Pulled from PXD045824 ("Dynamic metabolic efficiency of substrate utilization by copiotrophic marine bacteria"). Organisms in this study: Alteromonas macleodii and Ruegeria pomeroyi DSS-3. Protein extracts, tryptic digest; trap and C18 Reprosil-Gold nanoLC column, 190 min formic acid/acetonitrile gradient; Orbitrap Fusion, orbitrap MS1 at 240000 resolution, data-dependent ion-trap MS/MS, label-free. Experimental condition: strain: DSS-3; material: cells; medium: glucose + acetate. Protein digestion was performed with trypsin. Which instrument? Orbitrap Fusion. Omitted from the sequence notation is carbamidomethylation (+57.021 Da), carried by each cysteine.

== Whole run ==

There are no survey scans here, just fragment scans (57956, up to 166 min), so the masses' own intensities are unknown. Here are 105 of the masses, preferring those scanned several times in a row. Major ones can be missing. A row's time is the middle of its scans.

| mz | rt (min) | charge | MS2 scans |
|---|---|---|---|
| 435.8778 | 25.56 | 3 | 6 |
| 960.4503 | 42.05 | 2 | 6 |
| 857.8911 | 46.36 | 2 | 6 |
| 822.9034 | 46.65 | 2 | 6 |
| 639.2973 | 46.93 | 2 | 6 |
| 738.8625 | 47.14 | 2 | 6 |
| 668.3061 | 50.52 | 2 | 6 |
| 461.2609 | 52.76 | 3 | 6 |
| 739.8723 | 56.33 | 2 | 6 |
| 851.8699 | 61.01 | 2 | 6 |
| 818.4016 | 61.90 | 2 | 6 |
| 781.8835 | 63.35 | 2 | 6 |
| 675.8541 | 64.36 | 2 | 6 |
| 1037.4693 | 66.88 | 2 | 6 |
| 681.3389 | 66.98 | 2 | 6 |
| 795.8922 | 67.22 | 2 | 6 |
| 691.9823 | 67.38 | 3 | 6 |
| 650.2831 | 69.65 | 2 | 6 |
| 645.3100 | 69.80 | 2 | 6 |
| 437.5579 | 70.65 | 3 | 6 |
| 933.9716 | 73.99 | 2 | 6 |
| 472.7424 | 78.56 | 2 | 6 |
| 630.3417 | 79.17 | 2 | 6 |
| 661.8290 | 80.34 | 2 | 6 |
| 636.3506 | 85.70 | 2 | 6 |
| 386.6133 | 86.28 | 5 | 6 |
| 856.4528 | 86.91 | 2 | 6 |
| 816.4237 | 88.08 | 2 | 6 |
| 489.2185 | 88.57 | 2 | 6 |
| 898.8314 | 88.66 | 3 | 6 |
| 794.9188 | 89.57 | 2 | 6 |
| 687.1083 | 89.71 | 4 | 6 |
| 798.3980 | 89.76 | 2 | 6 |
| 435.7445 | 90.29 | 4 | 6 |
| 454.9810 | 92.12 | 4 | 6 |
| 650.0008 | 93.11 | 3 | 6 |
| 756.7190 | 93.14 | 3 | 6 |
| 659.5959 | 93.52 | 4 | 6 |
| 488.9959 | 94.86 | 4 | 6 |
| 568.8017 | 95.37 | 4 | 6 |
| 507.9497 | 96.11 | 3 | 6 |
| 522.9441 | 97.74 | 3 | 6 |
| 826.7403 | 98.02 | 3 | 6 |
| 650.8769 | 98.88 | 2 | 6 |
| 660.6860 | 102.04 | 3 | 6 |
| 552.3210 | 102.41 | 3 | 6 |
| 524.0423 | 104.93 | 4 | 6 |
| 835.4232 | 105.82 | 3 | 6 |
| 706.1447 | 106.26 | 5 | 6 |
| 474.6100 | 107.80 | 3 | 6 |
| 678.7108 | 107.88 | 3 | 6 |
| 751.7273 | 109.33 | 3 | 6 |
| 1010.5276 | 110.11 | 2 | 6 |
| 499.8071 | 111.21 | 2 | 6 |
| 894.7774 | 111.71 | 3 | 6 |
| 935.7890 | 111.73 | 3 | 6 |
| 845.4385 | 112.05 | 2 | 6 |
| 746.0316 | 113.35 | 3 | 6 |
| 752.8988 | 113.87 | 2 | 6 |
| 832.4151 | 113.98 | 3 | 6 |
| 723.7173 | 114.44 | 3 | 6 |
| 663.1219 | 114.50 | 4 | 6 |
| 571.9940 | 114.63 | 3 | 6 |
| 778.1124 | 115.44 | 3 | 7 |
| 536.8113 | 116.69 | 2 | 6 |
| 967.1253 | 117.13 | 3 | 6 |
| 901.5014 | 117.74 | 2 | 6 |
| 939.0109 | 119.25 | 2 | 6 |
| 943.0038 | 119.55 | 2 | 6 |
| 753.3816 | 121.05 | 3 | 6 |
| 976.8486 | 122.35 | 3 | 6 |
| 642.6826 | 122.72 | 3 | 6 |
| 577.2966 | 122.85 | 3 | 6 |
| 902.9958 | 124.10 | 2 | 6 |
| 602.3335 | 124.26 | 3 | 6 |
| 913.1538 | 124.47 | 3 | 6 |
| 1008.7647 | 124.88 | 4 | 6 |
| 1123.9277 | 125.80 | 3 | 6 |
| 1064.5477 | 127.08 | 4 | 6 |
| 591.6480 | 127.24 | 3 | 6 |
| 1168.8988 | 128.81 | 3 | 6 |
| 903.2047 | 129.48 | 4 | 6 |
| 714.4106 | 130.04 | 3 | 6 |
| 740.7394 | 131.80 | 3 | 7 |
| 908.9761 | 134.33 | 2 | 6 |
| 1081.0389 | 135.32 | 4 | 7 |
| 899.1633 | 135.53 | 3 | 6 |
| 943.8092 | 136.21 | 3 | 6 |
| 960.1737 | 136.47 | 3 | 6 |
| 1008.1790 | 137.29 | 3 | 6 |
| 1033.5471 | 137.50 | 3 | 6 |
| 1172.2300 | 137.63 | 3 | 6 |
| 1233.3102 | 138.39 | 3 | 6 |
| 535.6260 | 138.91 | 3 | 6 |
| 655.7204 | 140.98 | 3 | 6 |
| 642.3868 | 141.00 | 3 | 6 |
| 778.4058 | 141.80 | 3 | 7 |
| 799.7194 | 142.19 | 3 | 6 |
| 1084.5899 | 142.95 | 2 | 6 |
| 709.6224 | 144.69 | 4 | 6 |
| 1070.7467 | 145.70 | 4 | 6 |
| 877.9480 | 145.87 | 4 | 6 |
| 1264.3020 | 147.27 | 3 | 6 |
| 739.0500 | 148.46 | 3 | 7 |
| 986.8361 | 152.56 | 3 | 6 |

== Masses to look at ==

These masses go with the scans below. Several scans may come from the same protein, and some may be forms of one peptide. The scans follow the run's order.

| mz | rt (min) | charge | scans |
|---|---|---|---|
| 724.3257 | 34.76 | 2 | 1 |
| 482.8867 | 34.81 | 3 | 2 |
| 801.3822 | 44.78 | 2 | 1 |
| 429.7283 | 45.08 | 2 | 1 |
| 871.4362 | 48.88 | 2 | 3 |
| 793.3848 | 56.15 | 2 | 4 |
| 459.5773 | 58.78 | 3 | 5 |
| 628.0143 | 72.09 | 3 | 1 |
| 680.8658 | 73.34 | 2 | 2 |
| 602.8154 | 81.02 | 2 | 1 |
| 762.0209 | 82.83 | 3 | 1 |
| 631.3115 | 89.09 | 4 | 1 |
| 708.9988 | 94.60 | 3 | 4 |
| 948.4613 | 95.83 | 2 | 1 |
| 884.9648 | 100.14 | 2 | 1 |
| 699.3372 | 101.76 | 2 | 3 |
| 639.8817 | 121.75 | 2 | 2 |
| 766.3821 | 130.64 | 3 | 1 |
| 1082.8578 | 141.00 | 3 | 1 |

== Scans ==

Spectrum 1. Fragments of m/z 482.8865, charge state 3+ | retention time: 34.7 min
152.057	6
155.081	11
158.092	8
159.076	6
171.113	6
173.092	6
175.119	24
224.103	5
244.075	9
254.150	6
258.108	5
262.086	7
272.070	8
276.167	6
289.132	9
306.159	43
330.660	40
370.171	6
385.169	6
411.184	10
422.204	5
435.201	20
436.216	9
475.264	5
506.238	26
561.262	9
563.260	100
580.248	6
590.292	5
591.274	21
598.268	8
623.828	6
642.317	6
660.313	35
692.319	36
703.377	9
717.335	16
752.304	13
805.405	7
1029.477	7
Marked peaks: 155.081 (internal GP), 158.092 (y1-NH3+), 175.119 (y1+), 258.108 (internal GAE), 262.086 (a2+), 272.070 (b2-H2O+), 289.132 (y2-NH3+), 306.159 (y2+), 330.660 (y6++), 370.171 (internal PTNG), 385.169 (b7-H2O++), 435.201 (y3+), 506.238 (y4+), 563.260 (y5+), 598.268 (b5-H2O+), 660.313 (y6+), 717.335 (y7+), 1029.477 (y10+)
Call: ECKPTNGPGAEMR (99%)
From: 2-oxoglutarate dehydrogenase E1 component (SPO0585, Q5LVW0)

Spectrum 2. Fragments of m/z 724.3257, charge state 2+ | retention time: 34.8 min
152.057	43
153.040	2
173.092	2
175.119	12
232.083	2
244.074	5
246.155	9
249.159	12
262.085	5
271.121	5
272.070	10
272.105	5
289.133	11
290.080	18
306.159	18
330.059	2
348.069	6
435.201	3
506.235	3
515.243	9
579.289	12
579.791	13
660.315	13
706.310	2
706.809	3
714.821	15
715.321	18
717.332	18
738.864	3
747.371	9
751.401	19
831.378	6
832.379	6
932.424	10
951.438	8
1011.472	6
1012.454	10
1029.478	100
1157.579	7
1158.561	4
Marked peaks: 175.119 (y1+), 262.085 (a2+), 272.070 (b2-H2O+), 289.133 (y2-NH3+), 290.080 (b2+), 306.159 (y2+), 435.201 (y3+), 506.235 (y4+), 515.243 (y10++), 579.289 (y11++), 579.791 (y11++ iso1), 660.315 (y6+), 714.821 (prec-H2O++), 715.321 (prec-H2O++ iso1), 717.332 (y7+), 831.378 (y8+), 832.379 (y8+ iso1), 932.424 (y9+), 1011.472 (y10-H2O+), 1012.454 (b10+), 1029.478 (y10+), 1157.579 (y11+)
Call: ECKPTNGPGAEMR selected as M+1 (99%)
From: 2-oxoglutarate dehydrogenase E1 component (SPO0585, Q5LVW0)

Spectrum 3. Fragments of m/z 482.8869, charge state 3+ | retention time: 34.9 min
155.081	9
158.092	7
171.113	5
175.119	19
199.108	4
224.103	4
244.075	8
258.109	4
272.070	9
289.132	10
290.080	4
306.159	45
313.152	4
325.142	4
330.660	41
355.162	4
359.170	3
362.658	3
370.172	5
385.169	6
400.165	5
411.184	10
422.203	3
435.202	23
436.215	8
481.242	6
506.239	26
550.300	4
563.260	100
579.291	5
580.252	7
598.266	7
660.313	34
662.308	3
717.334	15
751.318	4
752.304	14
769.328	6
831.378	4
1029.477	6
The same precursor as scan 1 and at about the same time. The peaks in common include that scan's y2+, y3+, y4+, y5+, y6+, y6++, y7+ and y10+.
Marked peaks: 155.081 (internal GP), 158.092 (y1-NH3+), 171.113 (internal PT-CO), 175.119 (y1+), 199.108 (internal PT), 258.109 (internal GAE), 272.070 (b2-H2O+), 289.132 (y2-NH3+), 290.080 (b2+), 306.159 (y2+), 313.152 (internal PTN), 330.660 (y6++), 355.162 (internal PGAE), 359.170 (y7++), 370.172 (internal PTNG), 385.169 (b7-H2O++), 400.165 (b3-H2O+), 435.202 (y3+), 506.239 (y4+), 563.260 (y5+), 579.291 (y11++), 598.266 (b5-H2O+), 660.313 (y6+), 717.334 (y7+), 769.328 (b7-H2O+), 831.378 (y8+), 1029.477 (y10+)
Call: ECKPTNGPGAEMR (99%)
From: 2-oxoglutarate dehydrogenase E1 component (SPO0585, Q5LVW0)

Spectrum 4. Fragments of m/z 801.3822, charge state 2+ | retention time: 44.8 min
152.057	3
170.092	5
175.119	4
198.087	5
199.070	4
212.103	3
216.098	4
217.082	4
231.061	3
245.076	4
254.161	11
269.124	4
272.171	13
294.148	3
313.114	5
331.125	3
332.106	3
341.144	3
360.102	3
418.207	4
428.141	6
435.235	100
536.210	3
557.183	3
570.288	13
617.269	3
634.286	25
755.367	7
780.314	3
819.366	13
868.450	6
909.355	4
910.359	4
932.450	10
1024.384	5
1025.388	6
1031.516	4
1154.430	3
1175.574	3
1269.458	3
Marked peaks: 198.087 (b3-H2O+), 216.098 (b3+), 269.124 (internal GPN), 294.148 (y2+), 341.144 (internal QPD), 570.288 (y5-CH4SO+), 634.286 (y5+), 755.367 (y7-CH4SO+), 819.366 (y7+), 868.450 (y8-CH4SO+), 932.450 (y8+), 1031.516 (y9+), 1175.574 (y11+)
Call: GTGPNGSVIGQPDQM[+15.9949]K (90%)
From: Peptidyl-prolyl cis-trans isomerase (SPO2233, Q5LR96)
Likely interfering peptide: GGTDDEDEDDDPRY/2 at m/z 799.79, with 331.125 (b4+), 435.235 (y3+), 780.314 (y6+), 909.355 (y7+), 1024.384 (y8+)

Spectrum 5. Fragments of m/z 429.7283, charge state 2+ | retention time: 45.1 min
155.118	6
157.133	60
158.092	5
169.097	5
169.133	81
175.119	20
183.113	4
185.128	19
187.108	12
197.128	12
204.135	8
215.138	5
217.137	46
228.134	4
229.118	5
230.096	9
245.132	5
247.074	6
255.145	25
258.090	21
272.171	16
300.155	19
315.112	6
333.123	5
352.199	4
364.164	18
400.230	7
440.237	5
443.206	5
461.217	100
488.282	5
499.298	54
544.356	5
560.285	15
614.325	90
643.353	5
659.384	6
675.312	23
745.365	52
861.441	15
Marked peaks: 158.092 (y1-NH3+), 175.119 (y1+), 217.137 (a2+), 245.132 (b2+), 255.145 (y2-NH3+), 272.171 (y2+), 400.230 (y3+), 499.298 (y4+), 614.325 (y5+), 745.365 (y6+)
Call: IMDVQPR (99%)
From: Putative glutamate--cysteine ligase 2 (SPO2209, Q5LRC0)
Likely interfering peptide: AGVPVSDDQIKR/3 at m/z 428.90, with 228.134 (b3+), 544.356 (y4+), 659.384 (y5+), 861.441 (y7+)

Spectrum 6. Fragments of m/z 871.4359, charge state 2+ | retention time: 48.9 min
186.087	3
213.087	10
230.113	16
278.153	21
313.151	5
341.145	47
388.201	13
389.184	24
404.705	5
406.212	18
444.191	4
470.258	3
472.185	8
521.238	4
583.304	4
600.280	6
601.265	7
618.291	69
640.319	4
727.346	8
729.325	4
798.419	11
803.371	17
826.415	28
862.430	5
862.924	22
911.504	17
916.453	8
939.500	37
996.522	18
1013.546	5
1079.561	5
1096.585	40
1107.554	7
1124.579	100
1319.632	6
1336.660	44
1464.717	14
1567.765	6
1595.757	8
Marked peaks: 186.087 (internal GQ), 213.087 (internal PD), 278.153 (y2+), 313.151 (internal GTGP), 341.145 (internal QPD), 388.201 (y3-H2O+), 389.184 (y3-NH3+), 404.705 (b9-H2O++), 406.212 (y3+), 470.258 (b10++), 472.185 (internal PDQM), 521.238 (y4+), 600.280 (y5-H2O+), 601.265 (y5-NH3+), 618.291 (y5+), 640.319 (b7+), 727.346 (b8+), 729.325 (y6-NH3+), 798.419 (a9+), 803.371 (y7+), 826.415 (b9+), 862.430 (prec-H2O++), 862.924 (prec-NH3++), 911.504 (a10+), 916.453 (y8+), 939.500 (b10+), 996.522 (b11+), 1096.585 (a12+), 1107.554 (b12-NH3+), 1124.579 (b12+), 1319.632 (b14-NH3+), 1336.660 (b14+), 1464.717 (b15+), 1567.765 (y16-H2O+), 1595.757 (b16+)
Call: RGTGPNGSVIGQPDQMK (99%)
From: Peptidyl-prolyl cis-trans isomerase (SPO2233, Q5LR96)

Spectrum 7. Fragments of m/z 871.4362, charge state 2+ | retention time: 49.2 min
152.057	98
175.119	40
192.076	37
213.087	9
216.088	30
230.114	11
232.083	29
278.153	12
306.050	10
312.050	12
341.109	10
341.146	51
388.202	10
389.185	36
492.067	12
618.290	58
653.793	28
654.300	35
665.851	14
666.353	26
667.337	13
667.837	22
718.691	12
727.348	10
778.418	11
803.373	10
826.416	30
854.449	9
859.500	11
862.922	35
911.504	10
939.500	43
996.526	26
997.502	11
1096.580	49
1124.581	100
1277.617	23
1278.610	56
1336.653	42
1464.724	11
Same precursor as scan 6 and at about the same time. Recurring here: scan 6's b10+, b11+, b12+, b14+, b15+, y2+, y5+ and y7+.
Marked peaks: 278.153 (y2+), 341.146 (internal QPD), 388.202 (y3-H2O+), 389.185 (y3-NH3+), 618.290 (y5+), 727.348 (b8+), 803.373 (y7+), 826.416 (b9+), 862.922 (prec-NH3++), 911.504 (a10+), 939.500 (b10+), 996.526 (b11+), 997.502 (y9-H2O+), 1096.580 (a12+), 1124.581 (b12+), 1336.653 (b14+), 1464.724 (b15+)
Call: RGTGPNGSVIGQPDQMK (90%)
From: Peptidyl-prolyl cis-trans isomerase (SPO2233, Q5LR96)

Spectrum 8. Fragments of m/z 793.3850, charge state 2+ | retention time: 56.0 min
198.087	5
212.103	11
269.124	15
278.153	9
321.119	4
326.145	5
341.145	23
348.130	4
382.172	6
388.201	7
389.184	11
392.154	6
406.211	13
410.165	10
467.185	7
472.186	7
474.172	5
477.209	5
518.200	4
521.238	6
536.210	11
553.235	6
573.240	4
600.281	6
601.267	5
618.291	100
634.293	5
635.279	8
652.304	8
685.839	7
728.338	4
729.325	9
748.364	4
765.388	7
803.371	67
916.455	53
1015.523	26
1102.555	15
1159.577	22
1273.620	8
Relative to scan 4, this peptide measures about 15.99 Da lighter. Moved by the same mass: that scan's y2+ to 278.153, y5+ to 618.291, y7+ to 803.371, y8+ to 916.455, y9+ to 1015.523.
Marked peaks: 198.087 (b3-H2O+), 212.103 (internal PN), 269.124 (internal GPN), 278.153 (y2+), 326.145 (internal GPNG), 341.145 (internal QPD), 388.201 (y3-H2O+), 389.184 (y3-NH3+), 406.211 (y3+), 410.165 (b5-NH3+), 467.185 (b6-NH3+), 472.186 (internal PDQM), 521.238 (y4+), 553.235 (b7-H2O+), 600.281 (y5-H2O+), 601.267 (y5-NH3+), 618.291 (y5+), 652.304 (b8-H2O+), 685.839 (y13++), 728.338 (y6-H2O+), 729.325 (y6-NH3+), 765.388 (b9-H2O+), 803.371 (y7+), 916.455 (y8+), 1015.523 (y9+), 1102.555 (y10+), 1159.577 (y11+), 1273.620 (y12+)
Call: GTGPNGSVIGQPDQMK (99%)
From: Peptidyl-prolyl cis-trans isomerase (SPO2233, Q5LR96)

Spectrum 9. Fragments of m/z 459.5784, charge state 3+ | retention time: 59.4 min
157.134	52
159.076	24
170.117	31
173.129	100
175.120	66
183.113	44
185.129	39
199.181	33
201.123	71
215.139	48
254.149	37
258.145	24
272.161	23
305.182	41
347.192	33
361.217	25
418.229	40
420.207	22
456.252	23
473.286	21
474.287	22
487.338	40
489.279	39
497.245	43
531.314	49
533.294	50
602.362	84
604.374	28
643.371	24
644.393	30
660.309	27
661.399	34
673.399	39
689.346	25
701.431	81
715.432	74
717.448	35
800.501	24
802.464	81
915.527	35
Marked peaks: 173.129 (a2+), 175.120 (y1+), 183.113 (b2-H2O+), 201.123 (b2+), 258.145 (b3+), 487.338 (y4+), 602.362 (y5+), 701.431 (y6+), 800.501 (y7+), 915.527 (y8+)
Call: VTGGM[+15.9949]DVVDAIKR (99%)
From: Peptidyl-prolyl cis-trans isomerase (SPO2233, Q5LR96)
Likely interfering peptide: LSAILAAEK/2 at m/z 458.28, with 272.161 (b3+), 347.192 (y3+), 418.229 (y4+), 531.314 (y5+), 715.432 (y7+), 802.464 (y8+)

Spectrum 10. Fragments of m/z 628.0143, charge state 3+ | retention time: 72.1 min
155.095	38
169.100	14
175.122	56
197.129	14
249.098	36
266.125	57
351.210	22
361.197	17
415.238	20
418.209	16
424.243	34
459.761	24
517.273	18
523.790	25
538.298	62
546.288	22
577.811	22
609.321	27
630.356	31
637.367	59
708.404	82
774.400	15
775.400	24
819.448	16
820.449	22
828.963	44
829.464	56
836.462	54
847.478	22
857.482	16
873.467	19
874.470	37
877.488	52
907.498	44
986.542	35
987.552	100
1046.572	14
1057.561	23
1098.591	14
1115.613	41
Marked peaks: 415.238 (b9-H2O++), 424.243 (b9++), 523.790 (b11++), 538.298 (y4+), 637.367 (y5+), 708.404 (y6+), 820.449 (y15-NH3++), 828.963 (y15++), 829.464 (b9-H2O+), 836.462 (y7+), 847.478 (b9+), 877.488 (y16++), 907.498 (y8+), 1046.572 (b11+)
Call: GAPPRPGLTQAQAVSLYR (99%)
From: 2-oxoglutarate dehydrogenase E1 component (SPO0585, Q5LVW0)
Likely interfering peptide: VPAENILVGEGR/2 at m/z 627.35, with 197.129 (b2+), 517.273 (y5+), 630.356 (y6+), 857.482 (y8+), 1057.561 (y10+)

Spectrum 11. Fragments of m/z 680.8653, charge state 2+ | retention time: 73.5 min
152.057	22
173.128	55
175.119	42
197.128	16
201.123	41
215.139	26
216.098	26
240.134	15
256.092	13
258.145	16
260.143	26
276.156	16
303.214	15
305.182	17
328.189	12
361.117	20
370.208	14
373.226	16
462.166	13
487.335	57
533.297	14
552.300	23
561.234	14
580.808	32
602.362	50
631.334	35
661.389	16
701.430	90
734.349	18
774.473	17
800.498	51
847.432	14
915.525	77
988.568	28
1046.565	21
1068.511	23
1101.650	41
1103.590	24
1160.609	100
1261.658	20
Against scan 9, this peptide measures about 16.00 Da lighter. Shared peaks include that scan's b2+, b3+, y1+, y4+, y5+, y6+, y7+ and y8+.
Marked peaks: 173.128 (a2+), 175.119 (y1+), 201.123 (b2+), 216.098 (internal TGG), 240.134 (b3-H2O+), 258.145 (b3+), 303.214 (y2+), 361.117 (internal GGMD), 487.335 (y4+), 552.300 (y10++), 561.234 (b6+), 580.808 (y11++), 602.362 (y5+), 631.334 (y12++), 701.430 (y6+), 800.498 (y7+), 915.525 (y8+), 1046.565 (y9+), 1103.590 (y10+), 1160.609 (y11+), 1261.658 (y12+)
Call: VTGGMDVVDAIKR (99%)
From: Peptidyl-prolyl cis-trans isomerase (SPO2233, Q5LR96)

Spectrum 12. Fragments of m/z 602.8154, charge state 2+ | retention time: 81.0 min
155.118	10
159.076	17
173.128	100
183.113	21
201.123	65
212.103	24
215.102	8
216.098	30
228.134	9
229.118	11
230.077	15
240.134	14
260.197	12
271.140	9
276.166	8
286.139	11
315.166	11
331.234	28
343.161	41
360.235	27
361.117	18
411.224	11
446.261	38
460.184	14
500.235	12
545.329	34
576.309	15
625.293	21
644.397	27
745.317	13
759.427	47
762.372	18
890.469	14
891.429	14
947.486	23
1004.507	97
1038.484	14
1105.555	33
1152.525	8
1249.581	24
Against scan 11, this peptide measures about 156.10 Da lighter. The peaks in common include that scan's b2+. Moved by the same mass: that scan's y4+ to 331.234 (y3+ here), y5+ to 446.261 (y4+ here), y6+ to 545.329 (y5+ here), y7+ to 644.397 (y6+ here), y8+ to 759.427 (y7+ here).
Marked peaks: 159.076 (internal TG), 173.128 (a2+), 183.113 (b2-H2O+), 201.123 (b2+), 215.102 (internal DV), 216.098 (internal TGG), 240.134 (b3-H2O+), 260.197 (y2+), 286.139 (internal VDA), 315.166 (b4+), 331.234 (y3+), 361.117 (internal GGMD), 446.261 (y4+), 545.329 (y5+), 644.397 (y6+), 759.427 (y7+), 890.469 (y8+), 947.486 (y9+), 1004.507 (y10+), 1105.555 (y11+)
Call: VTGGMDVVDAIK (99%)
From: Peptidyl-prolyl cis-trans isomerase (SPO2233, Q5LR96)
Likely interfering peptide: INDIVPNFEADTDKGR/3 at m/z 601.97, with 228.134 (b2+), 343.161 (b3+), 360.235 (y3+), 576.309 (y5+), 762.372 (y7+), 1038.484 (y9+), 1152.525 (y10+), 1249.581 (y11+)

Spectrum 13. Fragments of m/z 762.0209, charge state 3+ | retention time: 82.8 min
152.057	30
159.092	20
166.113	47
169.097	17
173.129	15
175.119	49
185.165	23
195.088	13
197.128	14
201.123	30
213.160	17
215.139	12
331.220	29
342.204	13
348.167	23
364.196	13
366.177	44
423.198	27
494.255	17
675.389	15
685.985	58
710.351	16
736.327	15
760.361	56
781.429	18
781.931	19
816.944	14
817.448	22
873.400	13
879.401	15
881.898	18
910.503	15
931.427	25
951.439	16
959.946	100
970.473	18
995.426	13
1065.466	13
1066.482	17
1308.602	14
Marked peaks: 159.092 (W immonium), 166.113 (y2++), 175.119 (y1+), 195.088 (internal HG), 201.123 (a2+), 331.220 (y2+), 348.167 (b3-H2O+), 364.196 (y6++), 366.177 (b3+), 423.198 (b4+), 494.255 (y8++), 685.985 (y18+++), 710.351 (y6-NH3+), 760.361 (y13++), 879.401 (b9+), 881.898 (y15++), 931.427 (y16++), 951.439 (y17-NH3++), 959.946 (y17++), 970.473 (y8-NH3+), 1065.466 (b10+)
Call: DLHGVQDGGWMTPYPSPDRR (99%)
From: 2-oxoglutarate dehydrogenase E1 component (SPO0585, Q5LVW0)

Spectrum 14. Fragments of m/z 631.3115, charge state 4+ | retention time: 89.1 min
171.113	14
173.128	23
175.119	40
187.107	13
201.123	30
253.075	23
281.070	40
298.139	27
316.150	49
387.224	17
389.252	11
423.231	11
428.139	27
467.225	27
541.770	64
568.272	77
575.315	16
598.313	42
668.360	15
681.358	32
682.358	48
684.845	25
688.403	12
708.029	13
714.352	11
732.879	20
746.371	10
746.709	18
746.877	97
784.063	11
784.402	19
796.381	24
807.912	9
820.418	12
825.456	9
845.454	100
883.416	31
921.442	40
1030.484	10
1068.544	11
Marked peaks: 175.119 (y1+), 298.139 (internal PAE), 316.150 (internal SDI), 467.225 (y3+), 541.770 (b11++), 568.272 (y4+), 598.313 (b12++), 681.358 (y5+), 682.358 (b14++), 714.352 (b8+), 746.877 (b15++), 796.381 (y6+), 820.418 (b16++), 883.416 (y7+), 921.442 (b18++), 1030.484 (y8+)
Call: LAGRGGSDRPDLPAEFSDITYER (99%)
From: Peptidyl-prolyl cis-trans isomerase (SPO2233, Q5LR96)

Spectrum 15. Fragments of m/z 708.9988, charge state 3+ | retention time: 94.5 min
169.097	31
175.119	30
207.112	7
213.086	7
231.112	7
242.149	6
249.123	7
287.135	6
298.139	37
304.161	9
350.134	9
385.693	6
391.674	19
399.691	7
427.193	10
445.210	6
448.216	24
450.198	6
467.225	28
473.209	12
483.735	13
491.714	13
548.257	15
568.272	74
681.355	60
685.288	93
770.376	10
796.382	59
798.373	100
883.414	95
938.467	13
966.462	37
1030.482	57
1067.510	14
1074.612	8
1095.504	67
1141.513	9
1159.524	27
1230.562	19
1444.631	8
Compared with scan 14, this peptide measures about 397.24 Da lighter. Recurring here: scan 14's y1+, y3+, y4+, y5+, y6+, y7+ and y8+. Moved by the same mass, divided by the ion's charge: scan 14's b12++ to 399.691 (b8++ here), b14++ to 483.735 (b10++ here), b15++ to 548.257 (b11++ here).
Marked peaks: 169.097 (internal PA), 175.119 (y1+), 213.086 (internal PD), 287.135 (y2-NH3+), 298.139 (internal PAE), 304.161 (y2+), 350.134 (internal FSD), 399.691 (b8++), 445.210 (internal PAEF), 448.216 (b9++), 450.198 (y3-NH3+), 467.225 (y3+), 473.209 (b5+), 483.735 (b10++), 548.257 (b11++), 568.272 (y4+), 681.355 (y5+), 685.288 (b7+), 770.376 (a8+), 796.382 (y6+), 798.373 (b8+), 883.414 (y7+), 938.467 (a10+), 966.462 (b10+), 1030.482 (y8+), 1067.510 (a11+), 1095.504 (b11+), 1141.513 (y9-H2O+), 1159.524 (y9+), 1230.562 (y10+), 1444.631 (b14+)
Call: GGSDRPDLPAEFSDITYER (99%)
From: Peptidyl-prolyl cis-trans isomerase (SPO2233, Q5LR96)

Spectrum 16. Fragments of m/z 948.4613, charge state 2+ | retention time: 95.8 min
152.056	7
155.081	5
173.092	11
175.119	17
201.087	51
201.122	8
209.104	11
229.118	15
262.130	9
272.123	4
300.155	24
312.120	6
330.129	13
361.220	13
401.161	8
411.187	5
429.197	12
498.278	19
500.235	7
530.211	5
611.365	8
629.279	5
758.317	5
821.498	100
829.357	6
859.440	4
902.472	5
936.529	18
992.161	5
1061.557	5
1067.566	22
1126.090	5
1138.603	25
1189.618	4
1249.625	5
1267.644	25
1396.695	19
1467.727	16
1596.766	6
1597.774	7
Marked peaks: 173.092 (a2+), 175.119 (y1+), 201.087 (b2+), 201.122 (internal EV-CO), 229.118 (internal EV), 300.155 (b3+), 312.120 (internal EAE-H2O), 330.129 (internal EAE), 361.220 (y3+), 411.187 (b4-H2O+), 429.197 (b4+), 498.278 (y4+), 500.235 (b5+), 611.365 (y5+), 629.279 (b6+), 758.317 (b7+), 821.498 (y7+), 829.357 (b8+), 936.529 (y8+), 1067.566 (y9+), 1138.603 (y10+), 1249.625 (y11-H2O+), 1267.644 (y11+), 1396.695 (y12+), 1467.727 (y13+), 1596.766 (y14+), 1597.774 (y14+ iso1)
Call: AEVEAEEAMDPLLHSVR (99%)
From: 2-oxoglutarate dehydrogenase E1 component (SPO0585, Q5LVW0)

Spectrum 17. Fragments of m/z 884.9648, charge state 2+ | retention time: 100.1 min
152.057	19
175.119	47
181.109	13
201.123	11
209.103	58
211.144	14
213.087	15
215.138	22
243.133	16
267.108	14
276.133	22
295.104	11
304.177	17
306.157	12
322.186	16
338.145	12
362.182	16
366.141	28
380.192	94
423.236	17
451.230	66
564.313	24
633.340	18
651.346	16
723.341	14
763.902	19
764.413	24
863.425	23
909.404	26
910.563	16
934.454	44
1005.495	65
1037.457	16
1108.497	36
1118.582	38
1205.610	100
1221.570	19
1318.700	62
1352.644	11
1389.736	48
Marked peaks: 175.119 (y1+), 181.109 (internal HA-CO), 201.123 (internal LS), 209.103 (internal HA), 215.138 (a2+), 243.133 (b2+), 267.108 (internal EH), 306.157 (y2+), 322.186 (internal HAL), 338.145 (internal EHA), 362.182 (b3-H2O+), 380.192 (b3+), 423.236 (a4+), 451.230 (b4+), 564.313 (b5+), 633.340 (b6-H2O+), 651.346 (b6+), 763.902 (y14++), 863.425 (y7+), 934.454 (y8+), 1005.495 (y9+), 1118.582 (y10+), 1205.610 (y11+), 1318.700 (y12+), 1389.736 (y13+)
Call: LEHALSLAAMNQALMR (99%)
From: Putative glutamate--cysteine ligase 2 (SPO2209, Q5LRC0)

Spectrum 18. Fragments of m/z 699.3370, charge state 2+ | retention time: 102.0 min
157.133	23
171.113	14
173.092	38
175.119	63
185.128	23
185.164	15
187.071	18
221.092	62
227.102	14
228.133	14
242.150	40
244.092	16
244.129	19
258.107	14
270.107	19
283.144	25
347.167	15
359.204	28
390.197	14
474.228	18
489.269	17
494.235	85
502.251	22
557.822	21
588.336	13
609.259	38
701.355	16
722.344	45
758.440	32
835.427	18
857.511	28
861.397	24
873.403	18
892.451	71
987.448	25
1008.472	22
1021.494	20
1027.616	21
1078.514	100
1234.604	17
Marked peaks: 171.113 (internal GL), 175.119 (y1+), 187.071 (internal GE), 221.092 (b2+), 244.092 (internal GEG), 347.167 (y3+), 489.269 (internal LIDF), 494.235 (y4+), 609.259 (y5+), 722.344 (y6+), 835.427 (y7+), 892.451 (y8+), 1021.494 (y9+), 1078.514 (y10+), 1234.604 (y12+)
Call: YGVGEGLIDFGDR (99%)
From: Putative glutamate--cysteine ligase 2 (SPO2209, Q5LRC0)

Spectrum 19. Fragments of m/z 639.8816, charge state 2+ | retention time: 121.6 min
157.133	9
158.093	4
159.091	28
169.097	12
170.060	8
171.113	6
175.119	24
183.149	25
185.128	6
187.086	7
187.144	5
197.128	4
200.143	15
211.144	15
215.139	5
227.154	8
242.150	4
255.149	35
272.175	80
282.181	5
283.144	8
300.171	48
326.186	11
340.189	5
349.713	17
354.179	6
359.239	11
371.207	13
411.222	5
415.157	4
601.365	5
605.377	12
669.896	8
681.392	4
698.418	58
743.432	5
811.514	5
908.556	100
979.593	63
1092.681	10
Marked peaks: 157.133 (internal LA-CO), 158.093 (y1-NH3+), 159.091 (W immonium), 169.097 (internal AP), 175.119 (y1+), 183.149 (internal PL-CO), 185.128 (internal LA), 211.144 (internal PL), 272.175 (a2+), 282.181 (internal LAP), 300.171 (b2+), 340.189 (internal PIE), 349.713 (y6++), 359.239 (y3+), 371.207 (b3+), 411.222 (internal PIEA), 601.365 (y5+), 681.392 (y6-NH3+), 698.418 (y6+), 908.556 (y8+), 979.593 (y9+), 1092.681 (y10+)
Call: WLAPLPIEALR (99%)
From: 2-oxoglutarate dehydrogenase E1 component (SPO0585, Q5LVW0)

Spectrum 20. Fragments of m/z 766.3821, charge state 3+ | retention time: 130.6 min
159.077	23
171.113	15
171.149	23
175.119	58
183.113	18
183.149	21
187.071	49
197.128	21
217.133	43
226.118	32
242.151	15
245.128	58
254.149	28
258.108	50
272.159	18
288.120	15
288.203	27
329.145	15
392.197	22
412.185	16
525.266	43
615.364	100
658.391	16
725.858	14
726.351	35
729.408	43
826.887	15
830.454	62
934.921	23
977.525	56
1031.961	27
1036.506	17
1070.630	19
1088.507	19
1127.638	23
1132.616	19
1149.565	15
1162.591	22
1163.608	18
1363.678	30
Marked peaks: 159.077 (a2+), 175.119 (y1+), 187.071 (b2+), 217.133 (internal PF-CO), 245.128 (internal PF), 258.108 (b3+), 288.203 (y2+), 329.145 (b4+), 392.197 (internal PFF), 412.185 (b5-H2O+), 525.266 (b6-H2O+), 615.364 (y5+), 729.408 (y6+), 830.454 (y7+), 977.525 (y8+), 1363.678 (y12+)
Call: GEAATLPFFSNGQFTNPMVLR (99%)
From: 2-oxoglutarate dehydrogenase E1 component (SPO0585, Q5LVW0)

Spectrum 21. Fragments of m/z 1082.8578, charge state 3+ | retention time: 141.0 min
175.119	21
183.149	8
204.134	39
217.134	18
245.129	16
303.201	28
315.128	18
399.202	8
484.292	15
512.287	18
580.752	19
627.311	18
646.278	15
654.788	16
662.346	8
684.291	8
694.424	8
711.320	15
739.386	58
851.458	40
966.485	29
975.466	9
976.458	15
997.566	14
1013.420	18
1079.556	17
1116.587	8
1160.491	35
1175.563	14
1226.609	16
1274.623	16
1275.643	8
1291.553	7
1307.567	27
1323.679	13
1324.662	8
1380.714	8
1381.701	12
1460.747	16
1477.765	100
Marked peaks: 204.134 (y2+), 217.134 (internal IM-CO), 245.129 (internal IM), 303.201 (y3+), 315.128 (b3+), 399.202 (internal PGPF), 512.287 (internal PGPFL), 627.311 (internal PGPFLD), 662.346 (y12++), 684.291 (b7+), 739.386 (y14++), 851.458 (y8+), 966.485 (y9+), 1013.420 (b10+), 1079.556 (y10+), 1160.491 (b11+), 1307.567 (b12+), 1323.679 (y12+), 1380.714 (y13+), 1460.747 (y14-NH3+), 1477.765 (y14+)
Call: AQDPNSANSQFFIMFAPGPFLDGQYTVVGK (90%)
From: Peptidyl-prolyl cis-trans isomerase (SPO2233, Q5LR96)

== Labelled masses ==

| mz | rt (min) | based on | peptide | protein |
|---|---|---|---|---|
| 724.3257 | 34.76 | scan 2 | ECKPTNGPGAEMR selected as M+1 | 2-oxoglutarate dehydrogenase E1 component (Q5LVW0) |
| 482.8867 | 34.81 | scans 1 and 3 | ECKPTNGPGAEMR | 2-oxoglutarate dehydrogenase E1 component (Q5LVW0) |
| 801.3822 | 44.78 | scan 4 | GTGPNGSVIGQPDQM[+15.9949]K | Peptidyl-prolyl cis-trans isomerase (Q5LR96) |
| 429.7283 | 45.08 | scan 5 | IMDVQPR | SPO2209 |
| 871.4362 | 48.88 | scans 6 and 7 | RGTGPNGSVIGQPDQMK | Peptidyl-prolyl cis-trans isomerase (Q5LR96) |
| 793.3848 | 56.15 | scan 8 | GTGPNGSVIGQPDQMK | Peptidyl-prolyl cis-trans isomerase (Q5LR96) |
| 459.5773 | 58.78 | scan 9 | VTGGM[+15.9949]DVVDAIKR | Peptidyl-prolyl cis-trans isomerase (Q5LR96) |
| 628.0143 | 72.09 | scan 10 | GAPPRPGLTQAQAVSLYR | 2-oxoglutarate dehydrogenase E1 component (Q5LVW0) |
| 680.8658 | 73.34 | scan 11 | VTGGMDVVDAIKR | Peptidyl-prolyl cis-trans isomerase (Q5LR96) |
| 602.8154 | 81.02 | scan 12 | VTGGMDVVDAIK | Peptidyl-prolyl cis-trans isomerase (Q5LR96) |
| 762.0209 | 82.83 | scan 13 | DLHGVQDGGWMTPYPSPDRR | 2-oxoglutarate dehydrogenase E1 component (Q5LVW0) |
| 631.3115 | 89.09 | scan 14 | LAGRGGSDRPDLPAEFSDITYER | Peptidyl-prolyl cis-trans isomerase (Q5LR96) |
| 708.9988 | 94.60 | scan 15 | GGSDRPDLPAEFSDITYER | Peptidyl-prolyl cis-trans isomerase (Q5LR96) |
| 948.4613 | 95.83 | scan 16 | AEVEAEEAMDPLLHSVR | 2-oxoglutarate dehydrogenase E1 component (Q5LVW0) |
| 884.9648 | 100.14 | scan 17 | LEHALSLAAMNQALMR | SPO2209 |
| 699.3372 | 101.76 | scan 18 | YGVGEGLIDFGDR | SPO2209 |
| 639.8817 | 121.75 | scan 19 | WLAPLPIEALR | 2-oxoglutarate dehydrogenase E1 component (Q5LVW0) |
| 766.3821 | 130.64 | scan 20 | GEAATLPFFSNGQFTNPMVLR | 2-oxoglutarate dehydrogenase E1 component (Q5LVW0) |
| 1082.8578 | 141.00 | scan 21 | AQDPNSANSQFFIMFAPGPFLDGQYTVVGK | Peptidyl-prolyl cis-trans isomerase (Q5LR96) |

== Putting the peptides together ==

- Scans 1, 2, 3, 10, 13, 16, 19 and 20: 6 peptides of 2-oxoglutarate dehydrogenase E1 component (SPO0585, Q5LVW0). These scans cover residues 33-50, 308-324, 377-389, 496-516, 587-606 and 654-664 of its 740 residues.
- Scans 4, 6, 7, 8, 9, 11, 12, 14, 15 and 21: 7 peptides of Peptidyl-prolyl cis-trans isomerase (SPO2233, Q5LR96). These scans cover residues 87-109 and 117-175 of its 181 residues.
- Scans 5, 17 and 18: 3 peptides of Putative glutamate--cysteine ligase 2 (SPO2209, Q5LRC0). These scans cover residues 245-267 and 297-309 of its 384 residues.